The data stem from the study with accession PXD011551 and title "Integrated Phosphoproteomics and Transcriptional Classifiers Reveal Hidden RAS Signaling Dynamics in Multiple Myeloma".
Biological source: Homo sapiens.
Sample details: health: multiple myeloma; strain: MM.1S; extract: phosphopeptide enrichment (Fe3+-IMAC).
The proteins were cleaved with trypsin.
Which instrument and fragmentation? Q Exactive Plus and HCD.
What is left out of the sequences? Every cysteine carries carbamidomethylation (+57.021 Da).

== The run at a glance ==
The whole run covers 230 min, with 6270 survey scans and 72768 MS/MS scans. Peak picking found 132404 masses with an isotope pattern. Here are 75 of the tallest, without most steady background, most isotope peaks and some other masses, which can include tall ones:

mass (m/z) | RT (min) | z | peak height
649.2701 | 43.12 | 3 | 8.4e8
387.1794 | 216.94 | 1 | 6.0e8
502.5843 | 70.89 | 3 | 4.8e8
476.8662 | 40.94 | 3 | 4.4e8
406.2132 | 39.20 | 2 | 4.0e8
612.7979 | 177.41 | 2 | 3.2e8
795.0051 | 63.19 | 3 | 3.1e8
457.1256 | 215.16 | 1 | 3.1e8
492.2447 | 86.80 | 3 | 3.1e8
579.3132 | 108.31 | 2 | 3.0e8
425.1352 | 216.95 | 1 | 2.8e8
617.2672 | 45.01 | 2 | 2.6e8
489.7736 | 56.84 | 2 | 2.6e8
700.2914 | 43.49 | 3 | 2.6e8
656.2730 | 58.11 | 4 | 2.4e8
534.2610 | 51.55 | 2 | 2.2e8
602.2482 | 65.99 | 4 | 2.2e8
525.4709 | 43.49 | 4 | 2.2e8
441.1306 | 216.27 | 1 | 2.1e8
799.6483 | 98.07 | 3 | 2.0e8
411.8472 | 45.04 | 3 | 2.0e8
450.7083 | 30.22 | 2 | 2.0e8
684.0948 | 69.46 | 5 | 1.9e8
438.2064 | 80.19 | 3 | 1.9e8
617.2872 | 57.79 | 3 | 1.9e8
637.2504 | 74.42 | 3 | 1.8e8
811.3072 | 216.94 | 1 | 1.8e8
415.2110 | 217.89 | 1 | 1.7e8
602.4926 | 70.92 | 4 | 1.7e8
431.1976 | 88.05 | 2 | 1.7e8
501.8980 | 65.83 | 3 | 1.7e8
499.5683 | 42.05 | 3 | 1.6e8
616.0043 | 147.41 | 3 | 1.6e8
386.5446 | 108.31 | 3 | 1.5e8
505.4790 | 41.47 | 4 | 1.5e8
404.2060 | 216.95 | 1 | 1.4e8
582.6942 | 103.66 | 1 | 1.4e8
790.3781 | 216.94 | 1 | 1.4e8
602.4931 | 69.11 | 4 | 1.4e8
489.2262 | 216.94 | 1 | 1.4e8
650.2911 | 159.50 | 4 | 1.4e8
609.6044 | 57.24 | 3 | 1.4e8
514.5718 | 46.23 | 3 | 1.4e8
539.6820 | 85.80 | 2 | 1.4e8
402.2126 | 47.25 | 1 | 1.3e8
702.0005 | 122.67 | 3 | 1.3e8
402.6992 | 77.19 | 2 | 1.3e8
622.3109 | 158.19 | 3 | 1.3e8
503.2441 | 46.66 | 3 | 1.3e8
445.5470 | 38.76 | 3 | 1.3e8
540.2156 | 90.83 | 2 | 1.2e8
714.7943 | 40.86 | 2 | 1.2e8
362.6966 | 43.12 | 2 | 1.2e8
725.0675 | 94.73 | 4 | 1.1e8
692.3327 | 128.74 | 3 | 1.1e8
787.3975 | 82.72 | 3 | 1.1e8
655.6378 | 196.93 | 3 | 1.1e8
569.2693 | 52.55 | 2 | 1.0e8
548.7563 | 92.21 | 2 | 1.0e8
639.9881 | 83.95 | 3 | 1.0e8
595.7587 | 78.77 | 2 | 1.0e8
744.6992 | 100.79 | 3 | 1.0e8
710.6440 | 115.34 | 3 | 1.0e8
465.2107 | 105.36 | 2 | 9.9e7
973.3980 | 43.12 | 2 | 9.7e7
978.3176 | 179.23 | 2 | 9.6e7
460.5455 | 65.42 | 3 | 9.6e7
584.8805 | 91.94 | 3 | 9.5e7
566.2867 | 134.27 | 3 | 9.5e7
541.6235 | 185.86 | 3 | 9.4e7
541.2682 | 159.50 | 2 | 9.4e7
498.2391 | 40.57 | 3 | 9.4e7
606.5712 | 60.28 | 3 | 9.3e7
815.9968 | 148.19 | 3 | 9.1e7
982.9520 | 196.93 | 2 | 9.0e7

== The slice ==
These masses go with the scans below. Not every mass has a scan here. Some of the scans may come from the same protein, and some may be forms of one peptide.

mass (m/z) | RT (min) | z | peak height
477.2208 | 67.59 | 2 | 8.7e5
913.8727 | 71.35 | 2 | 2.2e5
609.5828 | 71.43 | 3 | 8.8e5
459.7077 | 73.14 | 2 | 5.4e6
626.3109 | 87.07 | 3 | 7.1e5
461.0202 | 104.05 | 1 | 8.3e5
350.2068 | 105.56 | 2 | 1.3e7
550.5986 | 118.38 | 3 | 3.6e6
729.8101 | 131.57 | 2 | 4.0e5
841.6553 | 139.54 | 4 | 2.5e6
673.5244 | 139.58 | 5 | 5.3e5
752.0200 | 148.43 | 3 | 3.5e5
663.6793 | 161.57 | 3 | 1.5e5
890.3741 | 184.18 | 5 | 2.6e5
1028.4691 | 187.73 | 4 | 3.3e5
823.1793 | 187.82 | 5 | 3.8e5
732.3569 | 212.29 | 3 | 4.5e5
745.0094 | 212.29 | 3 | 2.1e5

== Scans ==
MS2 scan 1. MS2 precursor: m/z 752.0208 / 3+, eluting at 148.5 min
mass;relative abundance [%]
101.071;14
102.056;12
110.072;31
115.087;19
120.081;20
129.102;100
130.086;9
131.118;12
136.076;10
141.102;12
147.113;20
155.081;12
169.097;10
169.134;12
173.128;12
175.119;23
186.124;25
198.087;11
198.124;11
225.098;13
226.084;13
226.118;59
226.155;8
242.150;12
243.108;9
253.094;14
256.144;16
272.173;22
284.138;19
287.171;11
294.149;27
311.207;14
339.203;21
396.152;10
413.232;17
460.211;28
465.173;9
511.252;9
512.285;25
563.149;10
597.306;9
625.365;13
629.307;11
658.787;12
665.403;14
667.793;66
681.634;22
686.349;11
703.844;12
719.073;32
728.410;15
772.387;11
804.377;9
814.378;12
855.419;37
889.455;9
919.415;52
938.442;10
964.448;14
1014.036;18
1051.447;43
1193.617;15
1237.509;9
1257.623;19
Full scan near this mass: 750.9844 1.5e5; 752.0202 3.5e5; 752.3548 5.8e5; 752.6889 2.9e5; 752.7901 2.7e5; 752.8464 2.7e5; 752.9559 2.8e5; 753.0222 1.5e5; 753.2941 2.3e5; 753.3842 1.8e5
Assigned peaks: 147.113 [y1 +K]; 294.149 [y2 +M[Oxidation]]; 919.415 [y8]; 460.211 [y8 2+]; 1257.623 [y12]; 629.307 [y12 2+]; 772.387 [y15 2+ +TGK]; 243.108 [b2 +QN]; 129.102 [y1-H2O]; 130.086 [y1-NH3]; 855.419 [y8-CH4SO]; 1193.617 [y12-CH4SO]; 597.306 [y12-CH4SO 2+]; 225.098 [b2-H2O]; 226.084 [b2-NH3]; 101.071 [a1]
Shortlist:
- QNSTS[Phospho]LTGKPGALPANLDDM[Oxidation]K - low, 45%
- QNS[Phospho]TSLTGKPGALPANLDDM[Oxidation]K - very low, 30%
- QNST[Phospho]SLTGKPGALPANLDDM[Oxidation]K - very low, 15%
The site of the modification is ambiguous.
Source protein: Myocardin-related transcription factor A (MRTFA, Q969V6)

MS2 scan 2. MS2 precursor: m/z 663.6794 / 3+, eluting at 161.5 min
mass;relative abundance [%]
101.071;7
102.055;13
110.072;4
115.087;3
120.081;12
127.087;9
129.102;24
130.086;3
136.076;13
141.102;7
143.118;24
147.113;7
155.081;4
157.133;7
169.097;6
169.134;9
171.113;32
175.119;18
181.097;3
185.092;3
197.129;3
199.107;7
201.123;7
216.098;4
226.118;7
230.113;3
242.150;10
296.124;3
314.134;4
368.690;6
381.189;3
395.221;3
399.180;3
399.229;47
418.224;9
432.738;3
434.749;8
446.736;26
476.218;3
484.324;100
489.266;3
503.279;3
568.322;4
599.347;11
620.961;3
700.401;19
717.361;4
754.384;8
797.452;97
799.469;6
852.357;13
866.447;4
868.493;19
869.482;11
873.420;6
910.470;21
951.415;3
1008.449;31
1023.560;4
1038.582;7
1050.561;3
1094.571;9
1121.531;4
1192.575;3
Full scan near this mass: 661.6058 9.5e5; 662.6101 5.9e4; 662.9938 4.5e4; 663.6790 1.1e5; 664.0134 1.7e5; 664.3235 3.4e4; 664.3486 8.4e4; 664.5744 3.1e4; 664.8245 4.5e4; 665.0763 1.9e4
Assigned peaks: 175.119 [y1 +R]; 484.324 [y4 +PVL]; 599.347 [y5 +D]; 700.401 [y6 +T]; 797.452 [y7 +P]; 399.229 [y7 2+]; 868.493 [y8 +A]; 434.749 [y8 2+]; 1038.582 [y10 +GL]; 852.357 [b7]; 476.218 [b8 2+ +V]; 1008.449 [b9 +G]; 1121.531 [b10 +L]; 1192.575 [b11 +A]; 127.087 [b2-NH3 2+]; 568.322 [b5-H3PO4]; 754.384 [b7-H3PO4]; 910.470 [b9-H3PO4]; 1023.560 [b10-H3PO4]; 141.102 [int(AP-CO)]; 143.118 [int(GL-CO)]; 169.097 [int(AP)]; 169.134 [int(PV-CO)]; 171.113 [int(GL)]; 181.097 [int(PT-H2O)]; 197.129 [int(PV)]; 199.107 [int(PT)]; 230.113 [int(QT)]; 242.150 [int(GLA)]; 296.124 [int(PTD-H2O)]; 314.134 [int(PTD)]; 101.071 [immonium Q]; 102.055 [immonium E]
Shortlist:
- LRQTS[Phospho]GEVGLAPTDPVLR - medium, 65%
- LRQT[Phospho]SGEVGLAPTDPVLR - very low, 35%
The site of the modification is ambiguous.
Source protein: E3 ubiquitin-protein ligase RNF169 (RNF169, Q8NCN4)

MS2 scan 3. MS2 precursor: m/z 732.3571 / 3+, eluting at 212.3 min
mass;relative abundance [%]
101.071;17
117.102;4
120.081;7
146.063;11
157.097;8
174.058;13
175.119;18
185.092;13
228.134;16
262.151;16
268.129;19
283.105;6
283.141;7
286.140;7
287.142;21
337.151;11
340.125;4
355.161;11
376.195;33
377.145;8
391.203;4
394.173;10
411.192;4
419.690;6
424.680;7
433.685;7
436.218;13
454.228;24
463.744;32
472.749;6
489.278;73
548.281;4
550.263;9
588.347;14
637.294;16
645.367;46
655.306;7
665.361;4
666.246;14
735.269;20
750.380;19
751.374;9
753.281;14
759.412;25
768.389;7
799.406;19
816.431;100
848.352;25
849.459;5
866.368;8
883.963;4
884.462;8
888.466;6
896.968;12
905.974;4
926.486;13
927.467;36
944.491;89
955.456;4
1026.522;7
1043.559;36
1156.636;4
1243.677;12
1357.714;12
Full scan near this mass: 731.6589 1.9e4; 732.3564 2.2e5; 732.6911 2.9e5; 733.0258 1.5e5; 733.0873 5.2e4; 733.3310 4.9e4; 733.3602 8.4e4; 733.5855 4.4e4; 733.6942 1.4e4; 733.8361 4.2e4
Assigned peaks: 175.119 [y1 +R]; 262.151 [y2 +S]; 376.195 [y3 +N]; 489.278 [y4 +L]; 588.347 [y5 +V]; 645.367 [y6 +G]; 759.412 [y7 +N]; 816.431 [y8 +G]; 944.491 [y9 +Q]; 472.749 [y9 2+]; 1043.559 [y10 +V]; 1156.636 [y11 +L]; 1243.677 [y12 +S]; 1357.714 [y13 +N]; 174.058 [b1 +[Acetyl]-M]; 287.142 [b2 +L]; 799.406 [y8-NH3]; 926.486 [y9-H2O]; 927.467 [y9-NH3]; 463.744 [y9-H2O 2+]; 905.974 [y18-H3PO4 2+]; 146.063 [a1]; 157.097 [int(GV)]; 228.134 [int(VQ)]; 666.246 [int(PS[Phospho]TSVN)]; 101.071 [immonium Q]
Shortlist:
- [Acetyl]-MLPS[Phospho]TSVNSLVQGNGVLNSR - low, 40%
- [Acetyl]-MLPSTS[Phospho]VNSLVQGNGVLNSR - very low, 35%
- [Acetyl]-MLPST[Phospho]SVNSLVQGNGVLNSR - very low, 20%
The site of the modification is ambiguous.
Source protein: Protein unc-50 homolog (UNC50, Q53HI1)

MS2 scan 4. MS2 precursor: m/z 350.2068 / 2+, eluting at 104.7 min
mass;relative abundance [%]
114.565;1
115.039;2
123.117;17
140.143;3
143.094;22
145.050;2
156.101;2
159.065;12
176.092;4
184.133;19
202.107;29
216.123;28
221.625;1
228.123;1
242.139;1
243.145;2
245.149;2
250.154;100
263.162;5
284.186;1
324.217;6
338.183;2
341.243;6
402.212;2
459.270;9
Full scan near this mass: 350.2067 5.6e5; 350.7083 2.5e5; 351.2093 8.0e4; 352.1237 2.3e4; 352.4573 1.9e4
Assigned peaks: no assignments
Shortlist:
- KASPPTV - low, 55%
- other - low, 45%
Source protein: Puromycin-sensitive aminopeptidase (NPEPPS, P55786), if the peptide is right

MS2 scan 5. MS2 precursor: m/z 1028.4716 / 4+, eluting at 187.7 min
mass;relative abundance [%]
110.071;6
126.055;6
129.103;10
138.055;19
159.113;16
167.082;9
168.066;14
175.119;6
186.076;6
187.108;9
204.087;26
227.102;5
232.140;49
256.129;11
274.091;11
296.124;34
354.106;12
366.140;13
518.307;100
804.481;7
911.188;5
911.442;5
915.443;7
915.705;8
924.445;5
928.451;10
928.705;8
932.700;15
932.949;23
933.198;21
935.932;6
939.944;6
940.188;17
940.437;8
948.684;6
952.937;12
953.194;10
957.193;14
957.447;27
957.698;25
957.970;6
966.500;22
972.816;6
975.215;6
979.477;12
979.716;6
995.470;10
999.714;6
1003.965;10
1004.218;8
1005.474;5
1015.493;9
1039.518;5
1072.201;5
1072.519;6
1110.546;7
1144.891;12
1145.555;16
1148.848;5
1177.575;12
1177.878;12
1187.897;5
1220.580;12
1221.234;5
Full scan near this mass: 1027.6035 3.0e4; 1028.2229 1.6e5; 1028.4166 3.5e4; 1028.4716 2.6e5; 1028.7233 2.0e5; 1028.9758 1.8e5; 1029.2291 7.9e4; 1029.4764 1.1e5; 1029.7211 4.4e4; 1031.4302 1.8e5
Assigned peaks: 175.119 [y1 +R]; 232.140 [y2 +G]; 518.307 [y9 2+]; 1015.493 [y17 2+]; 1005.474 [y25 3+]; 1072.201 [y27 3+ +SI]; 1110.546 [y28 3+ +D]; 1177.575 [y30 3+ +SN]; 1220.580 [y31 3+ +E]; 939.944 [y32 4+ +P]; 187.108 [b2 +SV]; 354.106 [b3 +S[Phospho]]; 957.970 [y16-H2O 2+]; 966.500 [y17-H3PO4 2+]; 256.129 [b3-H3PO4]; 159.113 [a2]; 110.071 [immonium H]; 940.188 [y32 4+ isotope]; 940.437 [y32 4+ 2nd isotope]
Shortlist:
- SVS[Phospho]PESNDSISEELNHFKPIVCS[Phospho]PCTPPKRLPDGR as its M+1 isotope - low, 55%
- SVS[Phospho]PESNDSISEELNHFKPIVCSPCT[Phospho]PPKRLPDGR as its M+1 isotope - very low, 20%
- other - very low, 25%
The site of the modification is ambiguous.
Source protein: E3 ubiquitin-protein ligase RNF169 (RNF169, Q8NCN4), if the peptide is right

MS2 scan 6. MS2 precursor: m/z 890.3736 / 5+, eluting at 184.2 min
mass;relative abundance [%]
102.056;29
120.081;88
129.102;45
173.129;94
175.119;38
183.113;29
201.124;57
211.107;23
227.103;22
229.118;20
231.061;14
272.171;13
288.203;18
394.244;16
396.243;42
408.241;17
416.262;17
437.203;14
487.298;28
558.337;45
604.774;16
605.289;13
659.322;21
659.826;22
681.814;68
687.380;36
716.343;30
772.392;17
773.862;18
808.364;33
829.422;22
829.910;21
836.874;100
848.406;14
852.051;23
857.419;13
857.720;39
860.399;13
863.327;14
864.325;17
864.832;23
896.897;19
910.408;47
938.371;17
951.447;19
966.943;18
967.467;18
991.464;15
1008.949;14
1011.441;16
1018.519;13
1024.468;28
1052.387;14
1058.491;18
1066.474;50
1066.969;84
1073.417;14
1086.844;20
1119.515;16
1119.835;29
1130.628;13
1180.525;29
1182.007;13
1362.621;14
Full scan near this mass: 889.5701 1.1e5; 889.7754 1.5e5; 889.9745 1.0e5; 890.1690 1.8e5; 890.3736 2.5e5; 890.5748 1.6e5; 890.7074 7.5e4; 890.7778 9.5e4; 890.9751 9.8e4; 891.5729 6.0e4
Assigned peaks: no assignments
Shortlist: no confident match

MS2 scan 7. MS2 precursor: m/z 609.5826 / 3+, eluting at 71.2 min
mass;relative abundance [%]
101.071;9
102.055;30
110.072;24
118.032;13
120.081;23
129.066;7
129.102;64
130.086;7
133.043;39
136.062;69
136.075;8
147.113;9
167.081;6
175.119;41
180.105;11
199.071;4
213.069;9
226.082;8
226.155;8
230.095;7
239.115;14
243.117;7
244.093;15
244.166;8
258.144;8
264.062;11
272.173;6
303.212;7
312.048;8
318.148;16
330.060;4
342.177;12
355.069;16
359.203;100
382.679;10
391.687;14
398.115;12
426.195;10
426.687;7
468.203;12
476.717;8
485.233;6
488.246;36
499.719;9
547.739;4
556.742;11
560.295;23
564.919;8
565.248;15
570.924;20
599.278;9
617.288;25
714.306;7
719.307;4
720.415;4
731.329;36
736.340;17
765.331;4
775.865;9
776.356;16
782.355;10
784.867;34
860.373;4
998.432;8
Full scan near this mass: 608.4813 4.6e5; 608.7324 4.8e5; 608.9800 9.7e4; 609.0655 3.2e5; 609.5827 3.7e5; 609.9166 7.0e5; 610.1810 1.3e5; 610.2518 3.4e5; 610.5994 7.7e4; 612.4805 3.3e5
Assigned peaks: 175.119 [y1 +R]; 359.203 [y3 +PS]; 180.105 [y3 2+]; 488.246 [y4 +E]; 617.288 [y5 +E]; 731.329 [y6 +N]; 860.373 [y7 +E]; 485.233 [b4]; 243.117 [b4 2+]; 342.177 [y3-NH3]; 599.278 [y5-H2O]; 714.306 [y6-NH3]; 736.340 [y13-H3PO4 2+]; 784.867 [y14-H3PO4 2+]; 468.203 [b4-NH3]; 782.355 [b7-H3PO4]; 391.687 [b7-H3PO4 2+]; 998.432 [b9-H3PO4]; 499.719 [b9-H3PO4 2+]; 556.742 [b10-H3PO4 2+]; 133.043 [a1]; 230.095 [a2]; 226.082 [int(EN-H2O)]; 244.093 [int(EN)]; 102.055 [immonium E]
Shortlist:
- CPARLS[Phospho]DSENEEPSR - fairly high, 85%
- CPARLSDS[Phospho]ENEEPSR - very low, 10%
The site of the modification is ambiguous.
Source protein: E3 ubiquitin-protein ligase RNF169 (RNF169, Q8NCN4)

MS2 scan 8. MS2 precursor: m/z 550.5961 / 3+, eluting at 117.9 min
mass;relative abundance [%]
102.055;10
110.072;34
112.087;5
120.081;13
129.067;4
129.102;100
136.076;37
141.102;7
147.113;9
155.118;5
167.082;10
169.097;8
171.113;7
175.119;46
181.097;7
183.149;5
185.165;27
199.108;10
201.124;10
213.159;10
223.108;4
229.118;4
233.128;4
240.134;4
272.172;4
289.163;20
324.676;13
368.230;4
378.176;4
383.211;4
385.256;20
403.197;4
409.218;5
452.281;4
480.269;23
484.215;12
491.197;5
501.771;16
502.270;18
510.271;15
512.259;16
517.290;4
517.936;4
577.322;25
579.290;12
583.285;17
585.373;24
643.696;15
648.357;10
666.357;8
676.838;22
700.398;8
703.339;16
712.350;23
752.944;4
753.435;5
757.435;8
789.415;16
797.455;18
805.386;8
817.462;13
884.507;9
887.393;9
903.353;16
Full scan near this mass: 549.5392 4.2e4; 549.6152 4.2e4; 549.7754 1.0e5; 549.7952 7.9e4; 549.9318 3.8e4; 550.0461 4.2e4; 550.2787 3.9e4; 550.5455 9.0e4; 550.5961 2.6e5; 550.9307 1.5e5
Assigned peaks: 175.119 [y1 +R]; 385.256 [y3 +PL]; 585.373 [y5 +SL]; 700.398 [y6 +D]; 797.455 [y7 +P]; 368.230 [y3-NH3]; 502.270 [y9-H3PO4 2+]; 676.838 [y12-H3PO4 2+]; 712.350 [y13-H3PO4 2+]; 378.176 [b7-H3PO4 2+]; 484.215 [b9-H3PO4 2+]; 517.936 [parent-H3PO4 3+]; 110.072 [immonium H]; 112.087 [immonium R-NH3]; 120.081 [immonium F]
Shortlist:
- KASFDHS[Phospho]PDSLPLR - high, 98%
Source protein: Lysine-specific histone demethylase 2 (KDM1B, Q8NB78)

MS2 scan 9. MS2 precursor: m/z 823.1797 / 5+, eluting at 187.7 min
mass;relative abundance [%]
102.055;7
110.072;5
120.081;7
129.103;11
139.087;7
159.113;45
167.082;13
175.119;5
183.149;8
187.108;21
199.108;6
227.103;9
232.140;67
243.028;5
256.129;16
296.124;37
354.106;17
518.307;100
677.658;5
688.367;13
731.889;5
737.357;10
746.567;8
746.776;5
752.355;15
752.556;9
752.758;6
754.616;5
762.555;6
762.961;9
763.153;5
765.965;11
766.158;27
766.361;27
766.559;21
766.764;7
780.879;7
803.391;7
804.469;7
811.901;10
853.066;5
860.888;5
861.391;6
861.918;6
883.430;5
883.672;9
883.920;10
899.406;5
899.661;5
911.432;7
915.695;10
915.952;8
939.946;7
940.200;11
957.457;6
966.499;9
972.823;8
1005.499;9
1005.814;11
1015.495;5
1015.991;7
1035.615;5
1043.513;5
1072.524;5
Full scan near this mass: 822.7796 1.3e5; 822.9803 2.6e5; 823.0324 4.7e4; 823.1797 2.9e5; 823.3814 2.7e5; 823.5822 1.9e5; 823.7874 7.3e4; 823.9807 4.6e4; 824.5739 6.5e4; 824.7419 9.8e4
Assigned peaks: 175.119 [y1 +R]; 232.140 [y2 +G]; 1035.615 [y9]; 518.307 [y9 2+]; 737.357 [y12 2+ +PCT[Phospho]]; 780.879 [y13 2+ +S]; 860.888 [y14 2+ +C]; 1015.495 [y17 2+ +PIV]; 187.108 [b2 +SV]; 354.106 [b3 +S[Phospho]]; 688.367 [y12-H3PO4 2+]; 731.889 [y13-H3PO4 2+]; 811.901 [y14-H3PO4 2+]; 966.499 [y17-H3PO4 2+]; 256.129 [b3-H3PO4]; 159.113 [a2]; 199.108 [int(PE-CO)]; 227.103 [int(PE)]; 102.055 [immonium E]; 110.072 [immonium H]; 120.081 [immonium F]; 861.391 [y14 2+ isotope]; 1015.991 [y17 2+ isotope]
Shortlist:
- SVS[Phospho]PESNDSISEELNHFKPIVCSPCT[Phospho]PPKRLPDGR as its M+2 isotope - medium, 75%
- other - very low, 25%
Source protein: E3 ubiquitin-protein ligase RNF169 (RNF169, Q8NCN4), if the peptide is right

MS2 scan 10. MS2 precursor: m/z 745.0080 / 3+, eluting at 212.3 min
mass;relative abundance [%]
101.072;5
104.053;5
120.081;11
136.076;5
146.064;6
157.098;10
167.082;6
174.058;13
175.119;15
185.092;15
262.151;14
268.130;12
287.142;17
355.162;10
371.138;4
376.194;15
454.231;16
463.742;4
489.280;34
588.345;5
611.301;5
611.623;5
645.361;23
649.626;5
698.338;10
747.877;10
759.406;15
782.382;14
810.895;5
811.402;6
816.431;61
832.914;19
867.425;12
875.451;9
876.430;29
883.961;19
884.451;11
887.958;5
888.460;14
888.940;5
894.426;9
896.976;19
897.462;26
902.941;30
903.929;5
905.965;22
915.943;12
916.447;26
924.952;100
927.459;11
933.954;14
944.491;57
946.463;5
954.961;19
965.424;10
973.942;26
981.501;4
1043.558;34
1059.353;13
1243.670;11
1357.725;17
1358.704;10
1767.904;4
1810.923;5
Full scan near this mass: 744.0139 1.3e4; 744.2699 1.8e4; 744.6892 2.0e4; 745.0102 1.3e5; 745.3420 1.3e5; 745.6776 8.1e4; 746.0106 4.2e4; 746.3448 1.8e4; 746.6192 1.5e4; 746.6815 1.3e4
Assigned peaks: 175.119 [y1 +R]; 262.151 [y2 +S]; 376.194 [y3 +N]; 489.280 [y4 +L]; 588.345 [y5 +V]; 645.361 [y6 +G]; 759.406 [y7 +N]; 816.431 [y8 +G]; 944.491 [y9 +Q]; 1043.558 [y10 +V]; 1243.670 [y12 +SL]; 1357.725 [y13 +N]; 927.459 [y9-NH3]; 463.742 [y9-H2O 2+]; 1059.353 [b9-H2O]; 101.072 [immonium Q]; 104.053 [immonium M]
Shortlist:
- MLPS[Phospho]TS[Phospho]VNSLVQGNGVLNSR - low, 45%
- MLPS[Phospho]T[Phospho]SVNSLVQGNGVLNSR - very low, 35%
- MLPST[Phospho]S[Phospho]VNSLVQGNGVLNSR - very low, 20%
The site of the modification is ambiguous.
Source protein: Protein unc-50 homolog (UNC50, Q53HI1)

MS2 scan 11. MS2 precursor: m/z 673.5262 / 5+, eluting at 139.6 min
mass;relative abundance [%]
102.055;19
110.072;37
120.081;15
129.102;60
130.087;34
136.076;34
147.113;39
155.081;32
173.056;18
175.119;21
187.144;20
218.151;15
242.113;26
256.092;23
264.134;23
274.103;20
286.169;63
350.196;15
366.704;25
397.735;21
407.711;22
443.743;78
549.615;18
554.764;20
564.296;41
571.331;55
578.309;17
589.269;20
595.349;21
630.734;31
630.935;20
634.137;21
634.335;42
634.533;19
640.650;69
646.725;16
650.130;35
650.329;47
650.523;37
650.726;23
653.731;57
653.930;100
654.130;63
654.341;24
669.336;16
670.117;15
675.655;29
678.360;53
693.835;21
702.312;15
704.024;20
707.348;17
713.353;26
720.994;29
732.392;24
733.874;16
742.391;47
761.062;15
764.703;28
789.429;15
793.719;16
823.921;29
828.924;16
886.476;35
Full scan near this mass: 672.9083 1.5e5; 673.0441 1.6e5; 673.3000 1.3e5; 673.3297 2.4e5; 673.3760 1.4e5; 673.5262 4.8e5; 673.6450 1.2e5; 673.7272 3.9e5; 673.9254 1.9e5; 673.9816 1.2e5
Assigned peaks: 147.113 [y1 +K]; 218.151 [y2 +A]; 595.349 [y5 +TIY]; 732.392 [y6 +H]; 366.704 [y6 2+]; 789.429 [y7 +G]; 886.476 [y8 +P]; 443.743 [y8 2+]; 564.296 [y11 2+ +PGS]; 554.764 [b9 2+]; 129.102 [y1-H2O]; 130.087 [y1-NH3]; 578.309 [y5-NH3]; 175.119 [b3-H2O 2+]; 397.735 [b7-H3PO4 2+]; 589.269 [b10-H3PO4 2+]; 653.731 [parent-H3PO4 5+]; 242.113 [int(PGS)]; 669.336 [int(PGHTIY)]; 102.055 [immonium E]; 110.072 [immonium H]; 136.076 [immonium Y]; 653.930 [parent-H3PO4 5+ isotope]; 654.130 [parent-H3PO4 5+ 2nd isotope]
Shortlist:
- LRPTRTS[Phospho]SES[Phospho]IYSRPGSSIPGSPGHTIYAK as its M+1 isotope - very low, 20%
- LRPTRT[Phospho]SSES[Phospho]IYSRPGSSIPGSPGHTIYAK as its M+1 isotope - very low, 10%
- LRPT[Phospho]RTSSES[Phospho]IYSRPGSSIPGSPGHTIYAK as its M+1 isotope - very low, 5%
- LRPTRTS[Phospho]S[Phospho]ESIYSRPGSSIPGSPGHTIYAK as its M+1 isotope - very low, 5%
- other - low, 60%
The site of the modification is ambiguous.
Source protein: Actin-binding LIM protein 1 (ABLIM1, O14639), if the peptide is right

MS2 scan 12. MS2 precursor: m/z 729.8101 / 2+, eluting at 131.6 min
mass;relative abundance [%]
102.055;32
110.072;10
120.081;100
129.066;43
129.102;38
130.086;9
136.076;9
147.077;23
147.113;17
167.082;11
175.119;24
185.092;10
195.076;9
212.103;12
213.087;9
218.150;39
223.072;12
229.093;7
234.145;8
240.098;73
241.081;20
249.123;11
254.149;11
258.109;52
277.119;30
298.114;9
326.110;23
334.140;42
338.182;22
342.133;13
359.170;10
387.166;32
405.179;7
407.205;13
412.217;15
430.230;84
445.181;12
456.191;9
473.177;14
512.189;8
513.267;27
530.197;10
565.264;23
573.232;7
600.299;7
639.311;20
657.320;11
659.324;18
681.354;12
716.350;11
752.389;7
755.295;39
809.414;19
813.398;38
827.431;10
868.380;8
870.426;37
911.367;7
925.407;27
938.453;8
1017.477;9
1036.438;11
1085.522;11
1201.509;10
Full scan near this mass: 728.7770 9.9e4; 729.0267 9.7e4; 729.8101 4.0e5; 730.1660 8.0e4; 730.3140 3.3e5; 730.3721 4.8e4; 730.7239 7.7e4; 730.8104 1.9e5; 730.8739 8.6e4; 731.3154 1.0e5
Assigned peaks: 147.113 [y1 +K]; 218.150 [y2 +A]; 430.230 [y4 +PD]; 755.295 [y7 +GST[Phospho]]; 868.380 [y8 +L]; 925.407 [y9 +G]; 1201.509 [y11 +FE]; 258.109 [b2 +EQ]; 405.179 [b3 +F]; 129.102 [y1-H2O]; 130.086 [y1-NH3]; 412.217 [y4-H2O]; 513.267 [y5-H3PO4]; 600.299 [y6-H3PO4]; 657.320 [y7-H3PO4]; 827.431 [y9-H3PO4]; 1036.438 [y10-H2O]; 240.098 [b2-H2O]; 241.081 [b2-NH3]; 387.166 [b3-H2O]; 573.232 [b5-H2O]; 102.055 [a1]; 185.092 [int(PD-CO)]; 213.087 [int(PD)]; 249.123 [int(FE-CO)]; 277.119 [int(FE)]; 334.140 [int(FEG)]; 120.081 [immonium F]
Shortlist:
- EQFEGLGST[Phospho]PDAK - fairly high, 90%
- EQFEGLGS[Phospho]TPDAK - very low, 10%
The site of the modification is ambiguous.
Source protein: E3 ubiquitin-protein ligase RNF169 (RNF169, Q8NCN4)

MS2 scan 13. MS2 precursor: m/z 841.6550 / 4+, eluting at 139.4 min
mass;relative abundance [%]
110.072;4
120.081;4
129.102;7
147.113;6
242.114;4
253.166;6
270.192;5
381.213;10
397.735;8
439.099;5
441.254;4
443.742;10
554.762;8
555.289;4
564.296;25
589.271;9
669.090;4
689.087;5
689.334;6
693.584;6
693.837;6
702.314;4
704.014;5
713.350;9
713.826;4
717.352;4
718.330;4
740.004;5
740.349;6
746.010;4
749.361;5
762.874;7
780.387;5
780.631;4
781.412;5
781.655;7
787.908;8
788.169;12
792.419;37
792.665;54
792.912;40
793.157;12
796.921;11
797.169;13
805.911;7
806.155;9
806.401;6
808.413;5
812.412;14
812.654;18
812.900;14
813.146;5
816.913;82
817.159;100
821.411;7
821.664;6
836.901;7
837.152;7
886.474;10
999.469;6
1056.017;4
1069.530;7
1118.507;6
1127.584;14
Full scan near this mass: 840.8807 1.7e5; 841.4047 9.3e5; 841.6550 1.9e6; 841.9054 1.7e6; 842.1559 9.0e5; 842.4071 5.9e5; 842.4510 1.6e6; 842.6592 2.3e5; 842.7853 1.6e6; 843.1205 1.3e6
Assigned peaks: 147.113 [y1 +K]; 381.213 [y3 +YA]; 886.474 [y8]; 443.742 [y8 2+]; 1127.584 [y11 +PGS]; 564.296 [y11 2+]; 270.192 [b2 +LR]; 554.762 [b9 2+]; 1118.507 [b19 2+]; 746.010 [b19 3+]; 129.102 [y1-H2O]; 555.289 [y11-H2O 2+]; 253.166 [b2-NH3]; 397.735 [b7-H3PO4 2+]; 441.254 [b8-H3PO4 2+]; 589.271 [b10-H3PO4 2+]; 1069.530 [b19-H3PO4 2+]; 816.913 [parent-H3PO4 4+]; 836.901 [parent-H2O 4+]; 837.152 [parent-NH3 4+]; 242.114 [int(PGS)]; 110.072 [immonium H]; 817.159 [parent-H3PO4 4+ isotope]
Shortlist:
- LRPTRTS[Phospho]SES[Phospho]IYSRPGSSIPGSPGHTIYAK as its M+1 isotope - very low, 25%
- LRPT[Phospho]RTSSES[Phospho]IYSRPGSSIPGSPGHTIYAK as its M+1 isotope - very low, 10%
- LRPTRT[Phospho]SSES[Phospho]IYSRPGSSIPGSPGHTIYAK as its M+1 isotope - very low, 10%
- LRPTRTSS[Phospho]ES[Phospho]IYSRPGSSIPGSPGHTIYAK as its M+1 isotope - very low, 10%
- other - low, 45%
The site of the modification is ambiguous.
Source protein: Actin-binding LIM protein 1 (ABLIM1, O14639), if the peptide is right

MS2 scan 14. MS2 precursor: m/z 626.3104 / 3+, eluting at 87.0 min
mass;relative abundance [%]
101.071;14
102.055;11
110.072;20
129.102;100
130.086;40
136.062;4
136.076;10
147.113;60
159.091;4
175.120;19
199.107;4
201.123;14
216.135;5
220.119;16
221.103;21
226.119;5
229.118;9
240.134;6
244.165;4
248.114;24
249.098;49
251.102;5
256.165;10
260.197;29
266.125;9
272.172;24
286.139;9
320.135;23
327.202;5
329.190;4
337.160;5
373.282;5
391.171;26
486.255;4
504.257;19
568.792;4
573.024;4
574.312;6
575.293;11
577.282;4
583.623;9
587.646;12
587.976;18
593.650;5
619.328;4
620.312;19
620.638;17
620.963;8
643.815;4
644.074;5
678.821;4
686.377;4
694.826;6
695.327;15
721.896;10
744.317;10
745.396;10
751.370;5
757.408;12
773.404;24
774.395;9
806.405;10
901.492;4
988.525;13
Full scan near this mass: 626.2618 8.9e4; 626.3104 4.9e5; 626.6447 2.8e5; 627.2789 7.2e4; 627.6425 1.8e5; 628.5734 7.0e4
Assigned peaks: 147.113 [y1 +K]; 260.197 [y2 +I]; 373.282 [y3 +I]; 678.821 [y12 2+]; 806.405 [y15 2+ +AAL]; 583.623 [y16 3+ +H]; 266.125 [b2 +QH]; 337.160 [b3 +A]; 129.102 [y1-H2O]; 130.086 [y1-NH3]; 686.377 [y6-H3PO4]; 901.492 [y8-H3PO4]; 721.896 [y14-H3PO4 2+]; 757.408 [y15-H3PO4 2+]; 248.114 [b2-H2O]; 249.098 [b2-NH3]; 320.135 [b3-NH3]; 391.171 [b4-NH3]; 504.257 [b5-NH3]; 574.312 [b6-H2O]; 575.293 [b6-NH3]; 773.404 [b8-H2O]; 774.395 [b8-NH3]; 988.525 [b10-H2O]; 744.317 [b14-NH3 2+]; 101.071 [a1]; 593.650 [parent-H3PO4 3+]; 620.312 [parent-H2O 3+]; 620.638 [parent-NH3 3+]; 201.123 [int(DI-CO)]; 216.135 [int(SK)]; 229.118 [int(DI)]; 256.165 [int(AAL)]; 327.202 [int(AALA)]; 102.055 [immonium E]; 110.072 [immonium H]
Shortlist:
- QHAALAAQSKSS[Phospho]EDIIK - low, 55%
- QHAALAAQSKS[Phospho]SEDIIK - low, 40%
The site of the modification is ambiguous.
Source protein: Actin-binding LIM protein 1 (ABLIM1, O14639)

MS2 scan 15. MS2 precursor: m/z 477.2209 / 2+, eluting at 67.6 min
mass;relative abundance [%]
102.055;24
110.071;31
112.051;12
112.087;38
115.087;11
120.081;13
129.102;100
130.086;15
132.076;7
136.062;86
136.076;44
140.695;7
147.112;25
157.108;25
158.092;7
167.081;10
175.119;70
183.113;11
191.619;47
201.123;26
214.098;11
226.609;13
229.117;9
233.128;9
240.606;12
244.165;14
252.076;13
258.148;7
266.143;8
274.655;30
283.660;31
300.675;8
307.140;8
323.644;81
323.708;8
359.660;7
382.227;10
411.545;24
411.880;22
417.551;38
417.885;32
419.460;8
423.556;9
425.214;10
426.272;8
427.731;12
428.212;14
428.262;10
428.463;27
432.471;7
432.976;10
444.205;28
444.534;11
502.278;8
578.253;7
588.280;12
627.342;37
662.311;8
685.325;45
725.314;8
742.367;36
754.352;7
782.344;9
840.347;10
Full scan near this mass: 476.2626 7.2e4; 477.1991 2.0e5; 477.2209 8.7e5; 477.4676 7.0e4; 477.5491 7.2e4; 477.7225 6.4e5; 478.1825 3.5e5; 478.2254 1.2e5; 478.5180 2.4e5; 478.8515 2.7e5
Assigned peaks: 147.112 [y1 +K]; 244.165 [y2 +P]; 725.314 [y6]; 840.347 [y7 +D]; 229.117 [b2 +ID]; 129.102 [y1-H2O]; 130.086 [y1-NH3]; 426.272 [y4-H2O]; 627.342 [y6-H3PO4]; 742.367 [y7-H3PO4]; 201.123 [a2]
Shortlist:
- IDS[Phospho]NISPK - low, 40%
- LDSQVS[Phospho]PK - very low, 25%
- other - very low, 35%
More than one peptide fits the precursor and some of the fragments.

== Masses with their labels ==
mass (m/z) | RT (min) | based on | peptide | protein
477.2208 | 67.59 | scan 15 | IDS[Phospho]NISPK (only a guess) | -
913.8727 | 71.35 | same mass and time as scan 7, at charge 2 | CPARLS[Phospho]DSENEEPSR (site uncertain) | RNF169
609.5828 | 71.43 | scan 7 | CPARLS[Phospho]DSENEEPSR (site uncertain) | RNF169
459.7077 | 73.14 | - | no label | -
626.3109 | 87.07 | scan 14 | QHAALAAQSKSS[Phospho]EDIIK (site uncertain) | ABLIM1
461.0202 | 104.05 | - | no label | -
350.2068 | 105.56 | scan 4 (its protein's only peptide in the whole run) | KASPPTV (uncertain) | NPEPPS, if the peptide is right (rests on one peptide)
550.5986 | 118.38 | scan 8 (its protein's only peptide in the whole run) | KASFDHS[Phospho]PDSLPLR | KDM1B (rests on one peptide)
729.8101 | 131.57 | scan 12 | EQFEGLGST[Phospho]PDAK (site uncertain) | RNF169
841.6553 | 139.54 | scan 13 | LRPTRTS[Phospho]SES[Phospho]IYSRPGSSIPGSPGHTIYAK as its M+1 isotope (only a guess) | ABLIM1, if the peptide is right
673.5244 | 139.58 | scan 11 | LRPTRTS[Phospho]SES[Phospho]IYSRPGSSIPGSPGHTIYAK as its M+1 isotope (only a guess) | ABLIM1, if the peptide is right
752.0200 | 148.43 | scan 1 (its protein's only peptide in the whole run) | QNSTS[Phospho]LTGKPGALPANLDDM[Oxidation]K (site uncertain) | MRTFA (rests on one peptide)
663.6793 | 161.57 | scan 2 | LRQTS[Phospho]GEVGLAPTDPVLR (site uncertain) | RNF169
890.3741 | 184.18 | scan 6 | no label | -
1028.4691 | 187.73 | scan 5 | SVS[Phospho]PESNDSISEELNHFKPIVCS[Phospho]PCTPPKRLPDGR as its M+1 isotope (uncertain) | RNF169, if the peptide is right
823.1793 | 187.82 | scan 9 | SVS[Phospho]PESNDSISEELNHFKPIVCSPCT[Phospho]PPKRLPDGR as its M+2 isotope (uncertain) | RNF169, if the peptide is right
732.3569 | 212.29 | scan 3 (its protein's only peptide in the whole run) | [Acetyl]-MLPS[Phospho]TSVNSLVQGNGVLNSR (site uncertain) | UNC50 (rests on one peptide)
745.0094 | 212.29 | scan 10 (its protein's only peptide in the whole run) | MLPS[Phospho]TS[Phospho]VNSLVQGNGVLNSR (site uncertain) | UNC50 (rests on one peptide)

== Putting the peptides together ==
- Scans 2, 7 and 12: 3 peptides of E3 ubiquitin-protein ligase RNF169 (RNF169, Q8NCN4). These scans cover residues 242-256, 546-558 and 640-657 of its 708 residues. Scans 5 and 9 may belong here too.